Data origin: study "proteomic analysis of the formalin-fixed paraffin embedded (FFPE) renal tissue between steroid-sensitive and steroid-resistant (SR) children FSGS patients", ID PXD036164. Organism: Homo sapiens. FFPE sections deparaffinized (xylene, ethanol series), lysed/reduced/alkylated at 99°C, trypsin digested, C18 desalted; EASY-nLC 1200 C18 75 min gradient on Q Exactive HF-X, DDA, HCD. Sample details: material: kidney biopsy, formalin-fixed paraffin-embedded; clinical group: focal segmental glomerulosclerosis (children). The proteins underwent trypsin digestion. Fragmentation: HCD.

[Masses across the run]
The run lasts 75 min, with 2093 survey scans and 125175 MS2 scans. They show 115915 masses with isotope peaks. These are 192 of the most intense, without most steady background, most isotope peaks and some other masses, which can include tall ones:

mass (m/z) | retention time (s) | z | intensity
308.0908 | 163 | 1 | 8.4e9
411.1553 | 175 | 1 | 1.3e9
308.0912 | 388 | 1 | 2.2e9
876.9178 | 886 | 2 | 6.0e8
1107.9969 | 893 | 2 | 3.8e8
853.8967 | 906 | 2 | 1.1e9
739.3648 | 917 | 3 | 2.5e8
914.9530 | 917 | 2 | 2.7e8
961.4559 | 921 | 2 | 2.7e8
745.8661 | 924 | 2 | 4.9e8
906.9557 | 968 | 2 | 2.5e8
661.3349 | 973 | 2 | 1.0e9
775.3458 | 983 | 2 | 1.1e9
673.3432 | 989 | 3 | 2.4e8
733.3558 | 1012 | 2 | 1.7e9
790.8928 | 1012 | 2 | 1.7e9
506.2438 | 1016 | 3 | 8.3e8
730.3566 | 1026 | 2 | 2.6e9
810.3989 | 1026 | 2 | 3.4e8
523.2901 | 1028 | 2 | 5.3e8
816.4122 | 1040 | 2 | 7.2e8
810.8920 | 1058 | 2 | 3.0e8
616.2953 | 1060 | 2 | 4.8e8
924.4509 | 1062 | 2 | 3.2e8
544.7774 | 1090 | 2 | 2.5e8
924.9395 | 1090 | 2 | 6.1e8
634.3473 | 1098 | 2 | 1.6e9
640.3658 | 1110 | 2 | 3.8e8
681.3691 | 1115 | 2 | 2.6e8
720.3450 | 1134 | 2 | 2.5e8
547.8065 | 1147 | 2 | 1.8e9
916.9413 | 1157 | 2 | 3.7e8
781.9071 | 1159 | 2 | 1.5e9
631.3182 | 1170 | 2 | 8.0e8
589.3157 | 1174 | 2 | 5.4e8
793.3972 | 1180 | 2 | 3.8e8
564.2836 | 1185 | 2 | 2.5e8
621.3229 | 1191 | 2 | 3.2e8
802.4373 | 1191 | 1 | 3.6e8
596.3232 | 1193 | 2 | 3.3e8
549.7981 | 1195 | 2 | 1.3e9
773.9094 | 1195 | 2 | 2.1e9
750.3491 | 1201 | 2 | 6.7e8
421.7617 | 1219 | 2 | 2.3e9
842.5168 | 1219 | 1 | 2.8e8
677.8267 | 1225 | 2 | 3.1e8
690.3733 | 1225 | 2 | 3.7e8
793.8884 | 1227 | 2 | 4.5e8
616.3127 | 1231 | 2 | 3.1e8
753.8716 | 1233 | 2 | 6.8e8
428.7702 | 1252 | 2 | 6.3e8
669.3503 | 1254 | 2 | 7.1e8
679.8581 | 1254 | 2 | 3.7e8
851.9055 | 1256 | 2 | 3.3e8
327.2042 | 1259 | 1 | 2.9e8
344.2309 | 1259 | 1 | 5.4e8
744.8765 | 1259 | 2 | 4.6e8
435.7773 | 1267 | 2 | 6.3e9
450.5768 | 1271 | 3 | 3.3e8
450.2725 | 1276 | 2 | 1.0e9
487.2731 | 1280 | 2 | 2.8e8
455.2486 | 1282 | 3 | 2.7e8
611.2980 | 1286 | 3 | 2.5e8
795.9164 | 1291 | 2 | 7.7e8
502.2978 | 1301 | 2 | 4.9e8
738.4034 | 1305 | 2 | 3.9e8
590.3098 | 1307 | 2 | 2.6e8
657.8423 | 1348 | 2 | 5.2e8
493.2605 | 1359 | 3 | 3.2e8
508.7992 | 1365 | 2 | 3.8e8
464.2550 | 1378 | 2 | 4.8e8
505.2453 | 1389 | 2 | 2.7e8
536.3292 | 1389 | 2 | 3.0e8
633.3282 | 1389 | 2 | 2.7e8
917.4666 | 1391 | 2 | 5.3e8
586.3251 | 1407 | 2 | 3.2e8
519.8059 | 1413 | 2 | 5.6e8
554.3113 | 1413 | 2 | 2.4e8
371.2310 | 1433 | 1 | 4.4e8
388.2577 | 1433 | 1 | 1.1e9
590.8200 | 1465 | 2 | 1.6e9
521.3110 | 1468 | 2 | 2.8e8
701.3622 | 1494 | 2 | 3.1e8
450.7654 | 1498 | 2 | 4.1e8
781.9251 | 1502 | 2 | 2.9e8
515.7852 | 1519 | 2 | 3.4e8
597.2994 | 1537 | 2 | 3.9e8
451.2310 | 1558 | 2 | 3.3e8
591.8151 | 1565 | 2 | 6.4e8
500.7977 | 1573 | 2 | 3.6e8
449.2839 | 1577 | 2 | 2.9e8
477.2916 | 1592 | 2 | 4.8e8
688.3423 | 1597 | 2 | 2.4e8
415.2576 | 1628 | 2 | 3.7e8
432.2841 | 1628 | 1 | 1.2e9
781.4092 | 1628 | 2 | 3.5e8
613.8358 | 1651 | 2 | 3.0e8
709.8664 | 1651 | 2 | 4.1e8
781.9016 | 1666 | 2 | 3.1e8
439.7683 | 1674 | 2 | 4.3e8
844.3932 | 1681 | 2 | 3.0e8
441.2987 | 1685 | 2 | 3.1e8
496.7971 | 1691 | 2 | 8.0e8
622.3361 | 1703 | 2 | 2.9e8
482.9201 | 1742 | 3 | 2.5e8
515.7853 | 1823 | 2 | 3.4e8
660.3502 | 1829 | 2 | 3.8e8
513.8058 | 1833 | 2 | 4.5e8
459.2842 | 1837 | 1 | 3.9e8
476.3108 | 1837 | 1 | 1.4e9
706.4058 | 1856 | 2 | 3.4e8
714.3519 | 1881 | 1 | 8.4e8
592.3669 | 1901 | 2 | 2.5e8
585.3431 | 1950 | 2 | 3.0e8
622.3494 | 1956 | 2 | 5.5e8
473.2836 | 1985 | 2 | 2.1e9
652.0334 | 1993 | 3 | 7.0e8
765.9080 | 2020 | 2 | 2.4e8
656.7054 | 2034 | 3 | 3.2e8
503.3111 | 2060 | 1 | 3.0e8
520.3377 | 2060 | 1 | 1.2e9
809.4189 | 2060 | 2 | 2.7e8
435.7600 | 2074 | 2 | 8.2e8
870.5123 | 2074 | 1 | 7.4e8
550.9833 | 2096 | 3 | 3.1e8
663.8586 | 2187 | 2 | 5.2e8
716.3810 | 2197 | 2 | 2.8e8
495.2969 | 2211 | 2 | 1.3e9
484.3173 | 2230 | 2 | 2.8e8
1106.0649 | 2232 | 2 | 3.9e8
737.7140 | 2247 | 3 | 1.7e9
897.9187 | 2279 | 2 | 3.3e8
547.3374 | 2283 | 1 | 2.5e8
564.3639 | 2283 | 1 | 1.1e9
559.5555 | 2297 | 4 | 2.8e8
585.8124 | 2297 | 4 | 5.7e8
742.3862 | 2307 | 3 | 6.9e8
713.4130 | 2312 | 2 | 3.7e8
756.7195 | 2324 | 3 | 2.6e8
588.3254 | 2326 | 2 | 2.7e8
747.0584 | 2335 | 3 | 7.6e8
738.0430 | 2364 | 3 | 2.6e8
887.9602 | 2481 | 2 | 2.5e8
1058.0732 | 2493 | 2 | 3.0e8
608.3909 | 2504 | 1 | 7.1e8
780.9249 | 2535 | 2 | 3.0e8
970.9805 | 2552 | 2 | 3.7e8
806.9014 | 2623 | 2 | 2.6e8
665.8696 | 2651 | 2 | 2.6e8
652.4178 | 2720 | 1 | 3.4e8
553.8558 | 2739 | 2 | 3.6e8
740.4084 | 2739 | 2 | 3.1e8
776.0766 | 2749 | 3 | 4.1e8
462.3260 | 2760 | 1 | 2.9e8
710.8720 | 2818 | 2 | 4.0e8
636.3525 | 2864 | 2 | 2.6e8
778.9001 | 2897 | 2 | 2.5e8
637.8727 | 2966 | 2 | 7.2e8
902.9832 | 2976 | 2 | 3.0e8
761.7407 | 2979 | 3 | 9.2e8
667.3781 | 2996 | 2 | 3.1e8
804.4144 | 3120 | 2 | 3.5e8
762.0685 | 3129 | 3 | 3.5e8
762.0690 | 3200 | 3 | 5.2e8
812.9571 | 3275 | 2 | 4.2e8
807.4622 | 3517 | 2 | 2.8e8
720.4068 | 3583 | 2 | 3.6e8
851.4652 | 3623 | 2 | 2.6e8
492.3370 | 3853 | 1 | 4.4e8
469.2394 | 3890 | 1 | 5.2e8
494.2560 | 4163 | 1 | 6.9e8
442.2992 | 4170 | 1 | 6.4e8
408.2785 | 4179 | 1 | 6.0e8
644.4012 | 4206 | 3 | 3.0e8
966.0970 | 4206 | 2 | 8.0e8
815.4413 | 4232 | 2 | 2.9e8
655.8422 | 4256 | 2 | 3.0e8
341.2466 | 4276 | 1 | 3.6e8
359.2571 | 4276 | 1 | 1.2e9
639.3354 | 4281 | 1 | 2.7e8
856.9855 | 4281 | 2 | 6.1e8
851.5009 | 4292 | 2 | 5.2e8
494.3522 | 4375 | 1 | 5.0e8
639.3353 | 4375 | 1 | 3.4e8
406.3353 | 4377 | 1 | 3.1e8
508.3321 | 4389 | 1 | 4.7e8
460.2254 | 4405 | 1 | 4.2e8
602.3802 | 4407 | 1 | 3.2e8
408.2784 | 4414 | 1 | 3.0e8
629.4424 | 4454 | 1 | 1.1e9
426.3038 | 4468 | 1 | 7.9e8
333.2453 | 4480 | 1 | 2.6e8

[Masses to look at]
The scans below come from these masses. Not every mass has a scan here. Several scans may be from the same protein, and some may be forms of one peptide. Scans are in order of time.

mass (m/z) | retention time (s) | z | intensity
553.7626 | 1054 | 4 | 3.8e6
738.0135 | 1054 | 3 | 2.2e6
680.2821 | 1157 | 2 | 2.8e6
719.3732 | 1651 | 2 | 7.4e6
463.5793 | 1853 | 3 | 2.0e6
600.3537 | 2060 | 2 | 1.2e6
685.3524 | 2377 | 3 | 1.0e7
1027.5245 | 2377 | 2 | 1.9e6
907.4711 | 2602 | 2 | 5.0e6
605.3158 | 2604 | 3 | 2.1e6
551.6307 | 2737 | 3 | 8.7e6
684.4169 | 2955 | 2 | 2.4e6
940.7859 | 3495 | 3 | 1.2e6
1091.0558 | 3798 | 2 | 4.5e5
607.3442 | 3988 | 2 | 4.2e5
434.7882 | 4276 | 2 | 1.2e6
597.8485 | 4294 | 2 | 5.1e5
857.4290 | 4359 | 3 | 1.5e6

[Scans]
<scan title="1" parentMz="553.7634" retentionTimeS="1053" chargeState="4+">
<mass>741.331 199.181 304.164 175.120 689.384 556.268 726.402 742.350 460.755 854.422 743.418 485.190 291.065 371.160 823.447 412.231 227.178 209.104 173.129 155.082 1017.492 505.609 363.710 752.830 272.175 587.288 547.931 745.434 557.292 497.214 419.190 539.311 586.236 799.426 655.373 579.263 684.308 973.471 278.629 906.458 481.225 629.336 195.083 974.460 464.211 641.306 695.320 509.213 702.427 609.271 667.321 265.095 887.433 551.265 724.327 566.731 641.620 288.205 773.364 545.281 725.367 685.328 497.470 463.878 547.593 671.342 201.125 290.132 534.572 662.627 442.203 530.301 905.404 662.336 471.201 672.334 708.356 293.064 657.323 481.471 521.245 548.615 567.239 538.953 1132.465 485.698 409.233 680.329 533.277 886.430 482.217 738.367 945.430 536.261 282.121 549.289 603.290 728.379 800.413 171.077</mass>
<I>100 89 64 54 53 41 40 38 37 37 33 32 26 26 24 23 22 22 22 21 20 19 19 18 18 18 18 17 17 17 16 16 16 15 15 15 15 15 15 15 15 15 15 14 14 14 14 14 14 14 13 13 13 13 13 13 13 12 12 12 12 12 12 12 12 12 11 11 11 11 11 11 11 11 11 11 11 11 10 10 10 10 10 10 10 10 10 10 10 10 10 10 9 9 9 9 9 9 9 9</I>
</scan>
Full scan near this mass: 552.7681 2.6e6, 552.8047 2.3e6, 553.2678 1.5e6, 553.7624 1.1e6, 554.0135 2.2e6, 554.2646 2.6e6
Best match: IIP[Oxidation]GTDAHMNEYIGQHDER
Confidence: 75%
Alternative assignments: IIPGTDAHM[Oxidation]NEYIGQHDER (prob. 25%)
Peak identities, taking the likeliest candidate:
mz,ion
741.331,y6
199.181,a2
304.164,y2
175.120,y1
854.422,y7
227.178,b2
1017.492,y8
497.214,y17⁴⁺
419.190,y3
684.308,y5
278.629,y4²⁺
497.470,y17⁴⁺ isotope
662.627,y17³⁺

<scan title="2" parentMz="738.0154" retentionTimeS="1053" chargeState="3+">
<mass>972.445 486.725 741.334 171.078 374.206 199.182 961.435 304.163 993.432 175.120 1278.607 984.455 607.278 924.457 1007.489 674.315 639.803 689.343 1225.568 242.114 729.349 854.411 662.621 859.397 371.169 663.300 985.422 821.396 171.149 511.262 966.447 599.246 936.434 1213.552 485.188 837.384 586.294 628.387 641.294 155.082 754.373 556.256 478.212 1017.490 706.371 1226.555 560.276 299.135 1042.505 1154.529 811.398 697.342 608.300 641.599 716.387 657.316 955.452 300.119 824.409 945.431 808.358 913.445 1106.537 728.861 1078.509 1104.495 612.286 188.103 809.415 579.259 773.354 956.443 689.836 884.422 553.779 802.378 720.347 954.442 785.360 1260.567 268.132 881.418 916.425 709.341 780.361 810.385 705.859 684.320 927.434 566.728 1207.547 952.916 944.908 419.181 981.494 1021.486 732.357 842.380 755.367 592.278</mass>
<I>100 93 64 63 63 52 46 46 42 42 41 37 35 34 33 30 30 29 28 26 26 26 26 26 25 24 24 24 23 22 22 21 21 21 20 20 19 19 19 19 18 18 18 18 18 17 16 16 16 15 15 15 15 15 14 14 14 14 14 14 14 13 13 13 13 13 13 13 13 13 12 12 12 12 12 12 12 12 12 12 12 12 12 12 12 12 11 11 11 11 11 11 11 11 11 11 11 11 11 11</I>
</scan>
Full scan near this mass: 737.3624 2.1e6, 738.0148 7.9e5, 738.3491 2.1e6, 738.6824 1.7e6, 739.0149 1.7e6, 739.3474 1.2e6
Best match: IIPGTDAHM[Oxidation]NEYIGQHDER
Confidence: 98%
Peak identities:
mz,ion
741.334,y6
199.182,a2
961.435,y17-CH4SO²⁺
304.163,y2
993.432,y17²⁺
175.120,y1
854.411,y7
662.621,y17³⁺
371.169,y6²⁺
837.384,y7-NH3
556.256,y4
1017.490,y8
808.358,y13²⁺
1260.567,y10
684.320,y5
944.908,y16²⁺

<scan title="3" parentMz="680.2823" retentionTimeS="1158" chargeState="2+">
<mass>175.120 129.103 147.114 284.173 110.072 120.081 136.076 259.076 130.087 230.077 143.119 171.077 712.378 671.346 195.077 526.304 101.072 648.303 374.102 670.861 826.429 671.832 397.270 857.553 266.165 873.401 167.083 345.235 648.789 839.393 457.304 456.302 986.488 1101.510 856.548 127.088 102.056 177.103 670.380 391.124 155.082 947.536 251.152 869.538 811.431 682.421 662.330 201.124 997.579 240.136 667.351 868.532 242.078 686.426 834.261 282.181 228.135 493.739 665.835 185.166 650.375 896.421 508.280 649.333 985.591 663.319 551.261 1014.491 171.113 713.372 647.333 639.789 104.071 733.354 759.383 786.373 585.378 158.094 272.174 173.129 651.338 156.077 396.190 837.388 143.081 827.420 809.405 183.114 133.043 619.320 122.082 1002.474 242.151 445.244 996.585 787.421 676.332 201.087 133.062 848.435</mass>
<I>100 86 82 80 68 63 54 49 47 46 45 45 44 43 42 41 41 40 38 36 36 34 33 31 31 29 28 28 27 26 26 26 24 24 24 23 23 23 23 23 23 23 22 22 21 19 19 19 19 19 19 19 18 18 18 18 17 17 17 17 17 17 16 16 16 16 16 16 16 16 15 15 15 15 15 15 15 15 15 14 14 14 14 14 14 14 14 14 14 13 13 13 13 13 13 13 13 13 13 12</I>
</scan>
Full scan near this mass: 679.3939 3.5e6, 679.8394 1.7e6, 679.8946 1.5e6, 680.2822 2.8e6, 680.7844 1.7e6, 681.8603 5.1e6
Best match: [Gln->pyro-Glu]-QM[Oxidation]DC[Carbamidomethyl]NWELHK
Confidence: 99%
Peak identities:
mz,ion
129.103,y1-H2O
147.114,y1
284.173,y2
110.072,Imm-H
259.076,b2
130.087,y1-NH3
712.378,y5
195.077,b2-CH4SO
526.304,y4
101.072,Imm-Q
374.102,b3
826.429,y6
266.165,y2-H2O
102.056,Imm-E
834.261,b6
493.739,y7²⁺
508.280,y4-H2O
809.405,y6-NH3
133.043,Imm-C(cam)

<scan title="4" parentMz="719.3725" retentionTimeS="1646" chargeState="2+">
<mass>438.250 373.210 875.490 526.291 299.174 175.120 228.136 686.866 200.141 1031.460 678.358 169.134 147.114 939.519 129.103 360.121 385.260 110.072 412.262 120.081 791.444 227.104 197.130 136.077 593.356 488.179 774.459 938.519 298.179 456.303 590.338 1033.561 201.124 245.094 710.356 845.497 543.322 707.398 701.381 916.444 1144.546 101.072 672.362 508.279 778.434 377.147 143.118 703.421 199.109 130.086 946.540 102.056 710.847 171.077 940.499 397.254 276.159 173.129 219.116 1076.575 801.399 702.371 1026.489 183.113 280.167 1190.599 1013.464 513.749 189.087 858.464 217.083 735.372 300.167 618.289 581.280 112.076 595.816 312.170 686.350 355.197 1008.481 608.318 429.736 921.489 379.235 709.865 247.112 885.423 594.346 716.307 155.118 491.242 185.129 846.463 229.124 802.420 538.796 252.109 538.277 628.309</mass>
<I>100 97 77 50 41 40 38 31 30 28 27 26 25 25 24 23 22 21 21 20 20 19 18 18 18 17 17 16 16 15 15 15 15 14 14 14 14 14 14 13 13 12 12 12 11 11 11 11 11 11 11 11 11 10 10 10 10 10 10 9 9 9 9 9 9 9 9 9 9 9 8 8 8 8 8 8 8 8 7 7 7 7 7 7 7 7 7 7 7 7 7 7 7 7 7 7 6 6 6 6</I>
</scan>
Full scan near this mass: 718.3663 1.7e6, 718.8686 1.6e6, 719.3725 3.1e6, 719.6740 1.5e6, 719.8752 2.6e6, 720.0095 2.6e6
Best match: NLALC[Trioxidation]PANHAPLR
Confidence: 90%
Peak identities:
mz,ion
438.250,y8²⁺
875.490,y8
299.174,b3
175.120,y1
228.136,b2
200.141,a2
385.260,y3
110.072,Imm-H
412.262,b4
593.356,y5
456.303,y4
707.398,y6
778.434,y7
1026.489,y9
513.749,y9²⁺
858.464,y8-NH3
429.736,y8-NH3²⁺
491.242,int PANHA

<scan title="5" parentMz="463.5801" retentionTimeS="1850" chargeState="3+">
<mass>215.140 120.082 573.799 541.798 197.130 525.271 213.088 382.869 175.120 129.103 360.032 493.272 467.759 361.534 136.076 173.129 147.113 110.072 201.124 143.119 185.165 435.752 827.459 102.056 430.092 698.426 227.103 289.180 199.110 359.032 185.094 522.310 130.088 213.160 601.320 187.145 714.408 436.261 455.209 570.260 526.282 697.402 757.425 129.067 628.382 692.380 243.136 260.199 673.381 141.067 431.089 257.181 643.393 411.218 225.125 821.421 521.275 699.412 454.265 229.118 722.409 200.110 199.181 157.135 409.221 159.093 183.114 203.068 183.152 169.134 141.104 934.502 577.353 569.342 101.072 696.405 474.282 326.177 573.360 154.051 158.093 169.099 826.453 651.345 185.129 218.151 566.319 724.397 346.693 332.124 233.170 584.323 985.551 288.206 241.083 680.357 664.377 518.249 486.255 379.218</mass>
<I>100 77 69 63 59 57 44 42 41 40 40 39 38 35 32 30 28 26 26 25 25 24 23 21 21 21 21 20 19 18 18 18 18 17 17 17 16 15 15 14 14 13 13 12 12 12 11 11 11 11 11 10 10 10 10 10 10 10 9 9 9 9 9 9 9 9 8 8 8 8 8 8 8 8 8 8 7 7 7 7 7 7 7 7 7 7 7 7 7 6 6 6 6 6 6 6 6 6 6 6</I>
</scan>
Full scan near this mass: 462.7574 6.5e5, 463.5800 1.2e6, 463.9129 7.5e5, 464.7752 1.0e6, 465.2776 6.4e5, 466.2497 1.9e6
Best match: ELPDLEDLM[Oxidation]K[Methyl]R
Confidence: 90%
Peak identities:
mz,ion
215.140,a2
573.799,y9²⁺
541.798,y9-CH4SO²⁺
525.271,y8²⁺
382.869,y9³⁺
175.120,y1
493.272,y8-CH4SO²⁺
467.759,y7²⁺
102.056,a1
289.180,y4²⁺
455.209,b4
757.425,y6-CH4SO
628.382,y5-CH4SO
692.380,y5
243.136,b2
257.181,y4-CH4SO²⁺
411.218,y6²⁺
225.125,b2-H2O
821.421,y6
934.502,y7
577.353,y4
158.093,y1-NH3
346.693,y5²⁺
379.218,y6-CH4SO²⁺

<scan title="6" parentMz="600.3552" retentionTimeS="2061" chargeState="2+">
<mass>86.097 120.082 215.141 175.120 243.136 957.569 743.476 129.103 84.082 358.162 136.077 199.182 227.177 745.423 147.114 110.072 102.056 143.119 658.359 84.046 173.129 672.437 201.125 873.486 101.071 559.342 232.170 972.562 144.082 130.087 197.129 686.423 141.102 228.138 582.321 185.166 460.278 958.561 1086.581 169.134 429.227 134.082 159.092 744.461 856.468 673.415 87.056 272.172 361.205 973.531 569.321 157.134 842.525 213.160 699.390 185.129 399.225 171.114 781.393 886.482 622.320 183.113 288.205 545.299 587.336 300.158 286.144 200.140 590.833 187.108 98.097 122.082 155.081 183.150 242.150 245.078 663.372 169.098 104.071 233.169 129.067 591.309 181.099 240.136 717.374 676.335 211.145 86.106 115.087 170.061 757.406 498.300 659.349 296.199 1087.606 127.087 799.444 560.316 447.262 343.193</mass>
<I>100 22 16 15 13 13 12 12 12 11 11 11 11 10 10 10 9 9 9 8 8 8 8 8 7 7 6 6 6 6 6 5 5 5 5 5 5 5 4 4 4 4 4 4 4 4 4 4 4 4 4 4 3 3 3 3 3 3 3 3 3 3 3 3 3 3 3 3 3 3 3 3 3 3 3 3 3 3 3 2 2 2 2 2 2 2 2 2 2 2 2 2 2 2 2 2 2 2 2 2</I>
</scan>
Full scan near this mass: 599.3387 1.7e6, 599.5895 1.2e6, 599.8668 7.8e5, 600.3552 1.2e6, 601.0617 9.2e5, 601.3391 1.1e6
Best match: LEDVALVVE[Methyl]AK
Confidence: 85%
Alternative assignments: other (prob. 15%)
Peak identities:
mz,ion
86.097,Imm-L/I
215.141,a2
243.136,b2
957.569,y9
743.476,y7
129.103,y1-H2O
84.082,Imm-K-NH3
358.162,b3
147.114,y1
102.056,Imm-E
84.046,Imm-E-H2O
672.437,y6
201.125,y2-NH3
559.342,y5
130.087,y1-NH3
460.278,y4
361.205,y3
842.525,y8
399.225,int DVAL
200.140,y2-H2O
343.193,y3-H2O

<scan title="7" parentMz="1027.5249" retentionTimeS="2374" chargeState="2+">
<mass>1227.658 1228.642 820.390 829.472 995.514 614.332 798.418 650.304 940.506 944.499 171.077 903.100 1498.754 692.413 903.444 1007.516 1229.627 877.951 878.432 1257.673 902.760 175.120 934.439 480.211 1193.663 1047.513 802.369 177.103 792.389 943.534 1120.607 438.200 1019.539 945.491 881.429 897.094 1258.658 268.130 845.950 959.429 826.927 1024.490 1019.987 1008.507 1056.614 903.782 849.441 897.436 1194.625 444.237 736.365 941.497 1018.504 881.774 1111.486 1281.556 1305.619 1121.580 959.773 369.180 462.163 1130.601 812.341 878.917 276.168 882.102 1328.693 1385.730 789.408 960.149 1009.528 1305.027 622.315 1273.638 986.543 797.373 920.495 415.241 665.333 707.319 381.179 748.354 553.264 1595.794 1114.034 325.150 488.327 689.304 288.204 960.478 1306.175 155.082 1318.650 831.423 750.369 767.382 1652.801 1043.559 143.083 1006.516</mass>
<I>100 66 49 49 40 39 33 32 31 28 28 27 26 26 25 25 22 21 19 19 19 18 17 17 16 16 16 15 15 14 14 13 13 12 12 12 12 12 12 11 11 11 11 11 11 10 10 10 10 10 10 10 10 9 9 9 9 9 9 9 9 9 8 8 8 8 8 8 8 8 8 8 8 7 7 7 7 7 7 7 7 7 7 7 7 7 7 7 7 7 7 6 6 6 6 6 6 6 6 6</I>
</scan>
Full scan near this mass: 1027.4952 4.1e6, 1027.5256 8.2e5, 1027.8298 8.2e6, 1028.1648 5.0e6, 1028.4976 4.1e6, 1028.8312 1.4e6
Best match: LADGPDEVHLSAIATM[Oxidation]ELR
Confidence: 99%
Peak identities:
mz,ion
995.514,p-CH4SO²⁺
1007.516,y9
877.951,y16²⁺
1257.673,y11
175.120,y1
934.439,b9
1193.663,y11-CH4SO
1047.513,b10
792.389,y14-NH3²⁺
1120.607,y10
845.950,y16-CH4SO²⁺
1056.614,y10-CH4SO
849.441,y7
736.365,y6
1018.504,p-H2O²⁺
797.373,b8
920.495,y8
665.333,y5
288.204,y2
1318.650,b13

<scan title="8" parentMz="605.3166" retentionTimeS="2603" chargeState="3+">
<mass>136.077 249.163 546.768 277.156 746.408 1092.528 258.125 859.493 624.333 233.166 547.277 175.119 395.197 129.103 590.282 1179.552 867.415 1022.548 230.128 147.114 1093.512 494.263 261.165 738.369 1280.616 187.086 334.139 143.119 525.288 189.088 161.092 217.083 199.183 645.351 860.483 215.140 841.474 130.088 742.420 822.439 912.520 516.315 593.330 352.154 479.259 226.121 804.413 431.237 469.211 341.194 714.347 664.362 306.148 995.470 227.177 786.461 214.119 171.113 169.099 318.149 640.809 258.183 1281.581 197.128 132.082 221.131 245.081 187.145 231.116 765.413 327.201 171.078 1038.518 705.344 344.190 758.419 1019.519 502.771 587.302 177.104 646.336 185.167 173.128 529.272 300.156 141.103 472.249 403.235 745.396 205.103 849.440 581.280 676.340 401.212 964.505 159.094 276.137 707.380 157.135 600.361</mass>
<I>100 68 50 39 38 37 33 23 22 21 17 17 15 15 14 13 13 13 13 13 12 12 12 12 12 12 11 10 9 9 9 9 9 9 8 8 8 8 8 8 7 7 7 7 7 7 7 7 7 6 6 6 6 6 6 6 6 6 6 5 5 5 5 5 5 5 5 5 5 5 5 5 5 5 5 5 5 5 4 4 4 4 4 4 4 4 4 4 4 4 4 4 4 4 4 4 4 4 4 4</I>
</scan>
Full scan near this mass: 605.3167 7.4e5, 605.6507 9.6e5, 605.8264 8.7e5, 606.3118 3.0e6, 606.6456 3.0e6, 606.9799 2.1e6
Best match: AWITGFTGSAGTAVVTM[Oxidation]K
Confidence: 90%
Peak identities:
mz,ion
258.125,b2
395.197,y3
129.103,y1-H2O
230.128,a2
147.114,y1
494.263,y4
130.088,y1-NH3
822.439,y8
593.330,y5
804.413,y8-H2O
664.362,y6
765.413,y7
1019.519,y11-H2O
529.272,b5
472.249,b4
676.340,b6
159.094,Imm-W
276.137,y2-H2O
Likely co-fragmented peptide: YLLFTSPQENPWGHK (3+), giving y3 341.194, y6 738.369, y8 995.470, y10 1179.552

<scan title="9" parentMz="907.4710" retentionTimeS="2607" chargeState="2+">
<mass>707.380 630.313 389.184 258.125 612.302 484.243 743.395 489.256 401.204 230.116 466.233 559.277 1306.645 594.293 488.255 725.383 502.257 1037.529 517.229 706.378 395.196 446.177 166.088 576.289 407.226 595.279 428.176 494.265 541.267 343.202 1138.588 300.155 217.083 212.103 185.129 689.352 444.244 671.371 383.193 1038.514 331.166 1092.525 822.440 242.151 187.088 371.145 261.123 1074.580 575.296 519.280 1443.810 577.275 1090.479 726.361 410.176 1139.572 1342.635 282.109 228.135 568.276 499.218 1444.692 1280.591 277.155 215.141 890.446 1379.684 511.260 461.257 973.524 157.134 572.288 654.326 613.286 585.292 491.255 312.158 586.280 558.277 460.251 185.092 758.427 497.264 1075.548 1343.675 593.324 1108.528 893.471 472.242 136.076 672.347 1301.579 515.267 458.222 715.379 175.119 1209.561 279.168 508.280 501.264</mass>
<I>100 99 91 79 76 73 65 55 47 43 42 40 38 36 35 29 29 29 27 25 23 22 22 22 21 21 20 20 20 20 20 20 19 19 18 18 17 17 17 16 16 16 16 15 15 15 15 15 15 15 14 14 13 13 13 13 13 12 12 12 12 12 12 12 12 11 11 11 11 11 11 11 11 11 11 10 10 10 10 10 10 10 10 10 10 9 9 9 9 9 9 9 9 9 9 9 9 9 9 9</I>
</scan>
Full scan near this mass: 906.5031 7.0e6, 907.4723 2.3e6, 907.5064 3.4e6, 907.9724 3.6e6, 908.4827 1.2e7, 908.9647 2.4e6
The same neutral mass as scan 8, in a different charge state and at about the same time. Recurring here: that scan's b2, y3, y4, y5 and y8.
Best match: AWITGFTGSAGTAVVTM[Oxidation]K
Confidence: 90%
Peak identities:
mz,ion
258.125,b2
1037.529,y11
395.196,y3
494.265,y4
1138.588,y12
822.440,y8
1074.580,y12-CH4SO
511.260,b5-H2O
593.324,y5
893.471,y9

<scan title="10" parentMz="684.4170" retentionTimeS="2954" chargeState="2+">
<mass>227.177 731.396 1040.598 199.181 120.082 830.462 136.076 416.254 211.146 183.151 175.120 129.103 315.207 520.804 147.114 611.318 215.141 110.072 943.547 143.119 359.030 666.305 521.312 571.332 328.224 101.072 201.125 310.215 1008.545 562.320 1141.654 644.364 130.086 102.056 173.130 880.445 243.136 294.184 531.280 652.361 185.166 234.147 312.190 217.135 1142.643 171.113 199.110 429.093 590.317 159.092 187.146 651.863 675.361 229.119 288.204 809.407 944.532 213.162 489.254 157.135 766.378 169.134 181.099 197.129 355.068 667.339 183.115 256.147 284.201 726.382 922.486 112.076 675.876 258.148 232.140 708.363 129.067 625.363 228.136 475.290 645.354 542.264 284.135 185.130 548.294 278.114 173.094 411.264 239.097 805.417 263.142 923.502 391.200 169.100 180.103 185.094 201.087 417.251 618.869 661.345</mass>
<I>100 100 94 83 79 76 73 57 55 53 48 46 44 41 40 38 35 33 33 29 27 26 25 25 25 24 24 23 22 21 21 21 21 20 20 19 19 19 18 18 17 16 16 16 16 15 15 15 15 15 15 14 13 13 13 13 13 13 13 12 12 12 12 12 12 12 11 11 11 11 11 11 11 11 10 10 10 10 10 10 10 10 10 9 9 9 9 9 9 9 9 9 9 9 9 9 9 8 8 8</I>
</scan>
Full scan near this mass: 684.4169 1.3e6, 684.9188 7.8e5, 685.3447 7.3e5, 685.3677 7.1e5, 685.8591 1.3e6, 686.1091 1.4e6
Best match: none found

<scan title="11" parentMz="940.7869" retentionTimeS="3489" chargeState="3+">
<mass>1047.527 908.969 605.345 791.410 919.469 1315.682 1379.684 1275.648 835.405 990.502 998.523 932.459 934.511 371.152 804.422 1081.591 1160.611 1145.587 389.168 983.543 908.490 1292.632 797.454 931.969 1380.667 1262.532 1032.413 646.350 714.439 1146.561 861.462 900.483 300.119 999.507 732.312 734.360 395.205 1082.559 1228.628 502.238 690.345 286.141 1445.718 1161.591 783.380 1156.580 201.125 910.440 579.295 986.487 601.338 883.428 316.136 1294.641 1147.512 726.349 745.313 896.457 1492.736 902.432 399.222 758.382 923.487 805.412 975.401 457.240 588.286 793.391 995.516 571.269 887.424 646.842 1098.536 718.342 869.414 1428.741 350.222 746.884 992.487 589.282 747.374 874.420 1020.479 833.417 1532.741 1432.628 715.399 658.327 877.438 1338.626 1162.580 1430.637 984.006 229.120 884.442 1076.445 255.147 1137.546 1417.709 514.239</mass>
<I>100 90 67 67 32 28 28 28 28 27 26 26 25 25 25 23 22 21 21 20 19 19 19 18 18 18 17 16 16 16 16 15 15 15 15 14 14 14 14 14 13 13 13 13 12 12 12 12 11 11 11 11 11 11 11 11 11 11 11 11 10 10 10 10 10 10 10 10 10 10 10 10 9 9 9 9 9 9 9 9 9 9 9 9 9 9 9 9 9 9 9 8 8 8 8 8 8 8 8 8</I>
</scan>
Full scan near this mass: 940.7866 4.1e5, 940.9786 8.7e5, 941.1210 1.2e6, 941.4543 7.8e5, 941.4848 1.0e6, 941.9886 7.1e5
Best match: TEPM[Oxidation]AWNETADLGLDIGAQGEPLGYR
Confidence: 99%
Peak identities:
mz,ion
1047.527,y10
605.345,y5
791.410,y7
919.469,y8
1275.648,y12
990.502,y9
1160.611,y11
1262.532,b11
732.312,b6
395.205,y3
286.141,int DLG
1445.718,y14
316.136,int PM[Oxidation]A
902.432,y8-NH3
923.487,y18²⁺
975.401,b8
1428.741,y14-NH3
1432.628,b13
1076.445,b9
Likely co-fragmented peptide: DTTALSFFHM[Oxidation]LNGAALR (2+), giving b4 389.168, y8 861.462, b8 883.428, y9 998.523, b9 1020.479

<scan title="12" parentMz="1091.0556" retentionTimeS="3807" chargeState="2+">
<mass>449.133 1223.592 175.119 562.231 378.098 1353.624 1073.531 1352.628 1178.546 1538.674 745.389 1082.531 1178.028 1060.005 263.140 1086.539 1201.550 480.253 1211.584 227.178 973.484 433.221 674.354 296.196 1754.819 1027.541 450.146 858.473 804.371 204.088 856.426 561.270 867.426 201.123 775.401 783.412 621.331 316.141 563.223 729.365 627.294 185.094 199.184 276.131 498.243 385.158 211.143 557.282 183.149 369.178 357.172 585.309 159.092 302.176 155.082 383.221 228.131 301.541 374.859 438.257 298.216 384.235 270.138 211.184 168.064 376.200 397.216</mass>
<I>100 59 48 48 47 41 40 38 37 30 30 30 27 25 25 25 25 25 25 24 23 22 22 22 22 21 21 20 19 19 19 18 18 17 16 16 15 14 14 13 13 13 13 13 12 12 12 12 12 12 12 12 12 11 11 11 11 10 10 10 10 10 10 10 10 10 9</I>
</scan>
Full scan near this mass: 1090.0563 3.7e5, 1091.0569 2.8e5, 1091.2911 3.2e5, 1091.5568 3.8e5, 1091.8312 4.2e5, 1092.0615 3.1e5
Best match: LLSIDTWESYDLALQGSNR
Confidence: 99%
Peak identities:
mz,ion
1223.592,y11
175.119,y1
1353.624,y12 isotope
1352.628,y12
745.389,y7
1082.531,p-NH3²⁺
227.178,b2
973.484,y9
433.221,y4
674.354,y6
296.196,b3-H2O
1754.819,y15
858.473,y8
561.270,y5
199.184,a2
159.092,Imm-W
376.200,y3

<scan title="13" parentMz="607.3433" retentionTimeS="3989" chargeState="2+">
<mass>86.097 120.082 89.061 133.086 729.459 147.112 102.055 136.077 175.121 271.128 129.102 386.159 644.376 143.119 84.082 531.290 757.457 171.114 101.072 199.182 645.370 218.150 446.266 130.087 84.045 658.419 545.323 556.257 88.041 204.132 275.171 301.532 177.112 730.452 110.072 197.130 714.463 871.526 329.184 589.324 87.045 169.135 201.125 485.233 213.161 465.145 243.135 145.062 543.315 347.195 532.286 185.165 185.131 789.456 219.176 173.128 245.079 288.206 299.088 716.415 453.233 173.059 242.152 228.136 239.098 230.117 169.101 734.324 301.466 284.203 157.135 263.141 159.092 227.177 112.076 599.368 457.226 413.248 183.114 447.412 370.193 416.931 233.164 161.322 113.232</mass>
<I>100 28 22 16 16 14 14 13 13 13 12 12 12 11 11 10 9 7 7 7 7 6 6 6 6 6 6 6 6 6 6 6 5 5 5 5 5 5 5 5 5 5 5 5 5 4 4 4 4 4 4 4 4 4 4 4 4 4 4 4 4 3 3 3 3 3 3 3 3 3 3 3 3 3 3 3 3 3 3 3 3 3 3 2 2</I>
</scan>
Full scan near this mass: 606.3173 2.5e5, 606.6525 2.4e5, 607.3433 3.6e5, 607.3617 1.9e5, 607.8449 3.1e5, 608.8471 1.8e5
Best match: [Formyl]-LEDVALVVEAK
Confidence: 90%
Peak identities:
mz,ion
86.097,Imm-L/I
729.459,y7
147.112,y1
102.055,Imm-E
271.128,b2
129.102,y1-H2O
386.159,b3
84.082,Imm-K-NH3
218.150,y2
446.266,y4
130.087,y1-NH3
84.045,Imm-E-H2O
658.419,y6
545.323,y5
556.257,b5
88.041,Imm-D
329.184,y3-H2O
201.125,y2-NH3
485.233,b4
243.135,a2
347.195,y3

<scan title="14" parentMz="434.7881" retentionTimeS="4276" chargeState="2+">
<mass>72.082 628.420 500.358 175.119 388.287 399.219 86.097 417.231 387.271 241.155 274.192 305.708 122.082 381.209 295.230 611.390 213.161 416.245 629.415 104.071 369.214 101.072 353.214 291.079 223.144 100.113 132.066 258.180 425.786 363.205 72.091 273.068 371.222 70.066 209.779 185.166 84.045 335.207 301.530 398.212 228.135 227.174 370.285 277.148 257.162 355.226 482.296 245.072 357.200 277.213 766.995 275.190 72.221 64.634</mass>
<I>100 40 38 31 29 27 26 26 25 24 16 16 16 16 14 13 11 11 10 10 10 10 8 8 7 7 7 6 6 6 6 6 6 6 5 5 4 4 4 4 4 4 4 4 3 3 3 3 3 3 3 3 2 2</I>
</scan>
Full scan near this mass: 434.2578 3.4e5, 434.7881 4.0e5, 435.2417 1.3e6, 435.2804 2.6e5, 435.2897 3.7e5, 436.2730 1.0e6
Best match: [Formyl]-LVQLLVR
Confidence: 85%
Alternative assignments: other (prob. 15%)
Peak identities:
mz,ion
72.082,Imm-V
628.420,y5
500.358,y4
175.119,y1
86.097,Imm-L/I
387.271,y3
241.155,b2
274.192,y2
611.390,y5-NH3
213.161,a2
369.214,b3
101.072,Imm-Q
223.144,b2-H2O
425.786,p-H2O²⁺
84.045,Imm-Q-NH3
228.135,int VQ
227.174,int LL
257.162,y2-NH3
482.296,b4

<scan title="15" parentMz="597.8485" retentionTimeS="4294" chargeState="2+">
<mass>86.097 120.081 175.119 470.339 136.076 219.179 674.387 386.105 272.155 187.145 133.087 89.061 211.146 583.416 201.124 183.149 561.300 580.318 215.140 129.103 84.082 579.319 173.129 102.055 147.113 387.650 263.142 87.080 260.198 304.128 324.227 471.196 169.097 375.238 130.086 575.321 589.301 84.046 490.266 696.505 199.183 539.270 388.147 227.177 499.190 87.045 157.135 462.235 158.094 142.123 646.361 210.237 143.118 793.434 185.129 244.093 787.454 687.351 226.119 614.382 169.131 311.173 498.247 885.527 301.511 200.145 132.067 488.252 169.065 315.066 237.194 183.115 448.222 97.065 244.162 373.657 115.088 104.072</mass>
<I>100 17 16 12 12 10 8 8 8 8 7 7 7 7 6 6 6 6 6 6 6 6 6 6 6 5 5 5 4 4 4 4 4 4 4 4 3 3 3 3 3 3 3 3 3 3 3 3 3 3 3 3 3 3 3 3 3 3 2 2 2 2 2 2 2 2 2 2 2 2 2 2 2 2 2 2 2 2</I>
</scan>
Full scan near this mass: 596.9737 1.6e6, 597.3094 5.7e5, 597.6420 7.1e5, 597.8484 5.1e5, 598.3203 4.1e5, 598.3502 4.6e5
Best match: YC[Trioxidation]ALLLPLLK
Confidence: 75%
Alternative assignments: other (prob. 25%)
Peak identities:
mz,ion
86.097,Imm-L/I
470.339,y4
136.076,Imm-Y
386.105,b3
583.416,y5
129.103,y1-H2O
84.082,Imm-K-NH3
147.113,y1
260.198,y2
324.227,int LLP
471.196,a4
130.086,y1-NH3
696.505,y6
499.190,b4
315.066,b2

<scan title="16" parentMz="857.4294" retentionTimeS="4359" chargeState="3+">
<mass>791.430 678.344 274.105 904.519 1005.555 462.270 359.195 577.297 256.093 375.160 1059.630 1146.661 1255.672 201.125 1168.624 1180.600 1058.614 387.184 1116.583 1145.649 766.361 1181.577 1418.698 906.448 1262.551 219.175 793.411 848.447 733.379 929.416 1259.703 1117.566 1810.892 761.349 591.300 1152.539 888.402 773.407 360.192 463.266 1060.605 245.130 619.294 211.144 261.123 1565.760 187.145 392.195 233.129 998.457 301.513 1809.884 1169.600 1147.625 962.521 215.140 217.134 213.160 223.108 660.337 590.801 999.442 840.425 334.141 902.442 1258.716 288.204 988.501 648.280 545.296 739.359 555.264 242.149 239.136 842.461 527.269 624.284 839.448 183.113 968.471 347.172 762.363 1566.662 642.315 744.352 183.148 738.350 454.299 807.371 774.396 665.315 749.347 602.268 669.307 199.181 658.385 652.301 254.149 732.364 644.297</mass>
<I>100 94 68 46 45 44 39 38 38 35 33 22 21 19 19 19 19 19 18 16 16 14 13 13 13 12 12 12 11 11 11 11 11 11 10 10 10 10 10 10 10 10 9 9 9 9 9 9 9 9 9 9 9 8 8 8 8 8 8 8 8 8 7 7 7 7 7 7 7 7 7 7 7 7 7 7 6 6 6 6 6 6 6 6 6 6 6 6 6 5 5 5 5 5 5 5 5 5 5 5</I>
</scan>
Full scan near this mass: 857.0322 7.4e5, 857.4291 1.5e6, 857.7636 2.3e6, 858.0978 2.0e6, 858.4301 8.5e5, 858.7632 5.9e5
Best match: ASDIPYNPFFYSYTLLTDSSIR
Confidence: 99%
Peak identities:
mz,ion
791.430,y7
678.344,y6
274.105,b3
904.519,y8
1005.555,y9
462.270,y4
359.195,a4
577.297,y5
256.093,b3-H2O
1255.672,y11
201.125,int SI
1168.624,y10
387.184,b4
766.361,int PYNPFF
1418.698,y12
1810.892,y15 isotope
761.349,b7
1152.539,b10
773.407,y7-H2O
245.130,int PF
619.294,int PYNPF
211.144,int IP
261.123,int PY
187.145,int TL-CO
392.195,int PFF
233.129,int PY-CO
1809.884,y15
215.140,int TL
217.134,int PF-CO
660.337,y6-H2O
288.204,y2
555.264,int PFFY
183.113,int SI-H2O
183.148,int IP-CO
774.396,y7-NH3

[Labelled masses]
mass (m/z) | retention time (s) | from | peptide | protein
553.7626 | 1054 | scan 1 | IIP[Oxidation]GTDAHMNEYIGQHDER (site uncertain) | XPNPEP2
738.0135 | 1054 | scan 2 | IIPGTDAHM[Oxidation]NEYIGQHDER | XPNPEP2
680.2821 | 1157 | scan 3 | [Gln->pyro-Glu]-QM[Oxidation]DC[Carbamidomethyl]NWELHK | XPNPEP2
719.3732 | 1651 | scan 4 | NLALC[Trioxidation]PANHAPLR | CTNNB1
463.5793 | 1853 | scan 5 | ELPDLEDLM[Oxidation]K[Methyl]R | GLOD4
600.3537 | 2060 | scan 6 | LEDVALVVE[Methyl]AK | XPNPEP2
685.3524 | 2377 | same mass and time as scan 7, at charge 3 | LADGPDEVHLSAIATM[Oxidation]ELR | ACAD11
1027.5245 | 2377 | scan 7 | LADGPDEVHLSAIATM[Oxidation]ELR | ACAD11
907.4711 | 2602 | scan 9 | AWITGFTGSAGTAVVTM[Oxidation]K | XPNPEP2
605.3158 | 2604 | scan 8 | AWITGFTGSAGTAVVTM[Oxidation]K | XPNPEP2
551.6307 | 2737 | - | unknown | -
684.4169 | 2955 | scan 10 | unknown | -
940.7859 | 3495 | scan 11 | TEPM[Oxidation]AWNETADLGLDIGAQGEPLGYR | CTNNB1
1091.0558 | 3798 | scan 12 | LLSIDTWESYDLALQGSNR | XPNPEP2
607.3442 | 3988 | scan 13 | [Formyl]-LEDVALVVEAK | XPNPEP2
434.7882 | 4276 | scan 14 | [Formyl]-LVQLLVR | CTNNB1 (or a close relative)
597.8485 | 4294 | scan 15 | YC[Trioxidation]ALLLPLLK (uncertain) | EIF2B5, if the peptide is right
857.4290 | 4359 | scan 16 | ASDIPYNPFFYSYTLLTDSSIR | XPNPEP2

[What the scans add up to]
- Scans 1, 2, 3, 6, 8, 9, 12, 13 and 16: 6 peptides of Xaa-Pro aminopeptidase 2 (XPNPEP2, O43895). These scans cover residues 70-88, 90-107, 124-133, 160-178, 253-274 and 568-578 of its 674 residues.
- Scans 4, 11 and 14: 3 peptides of Catenin beta-1 (CTNNB1, P35222). These scans cover residues 516-528, 536-542 and 685-710 of its 781 residues. 1 of the peptides could also come from a close relative.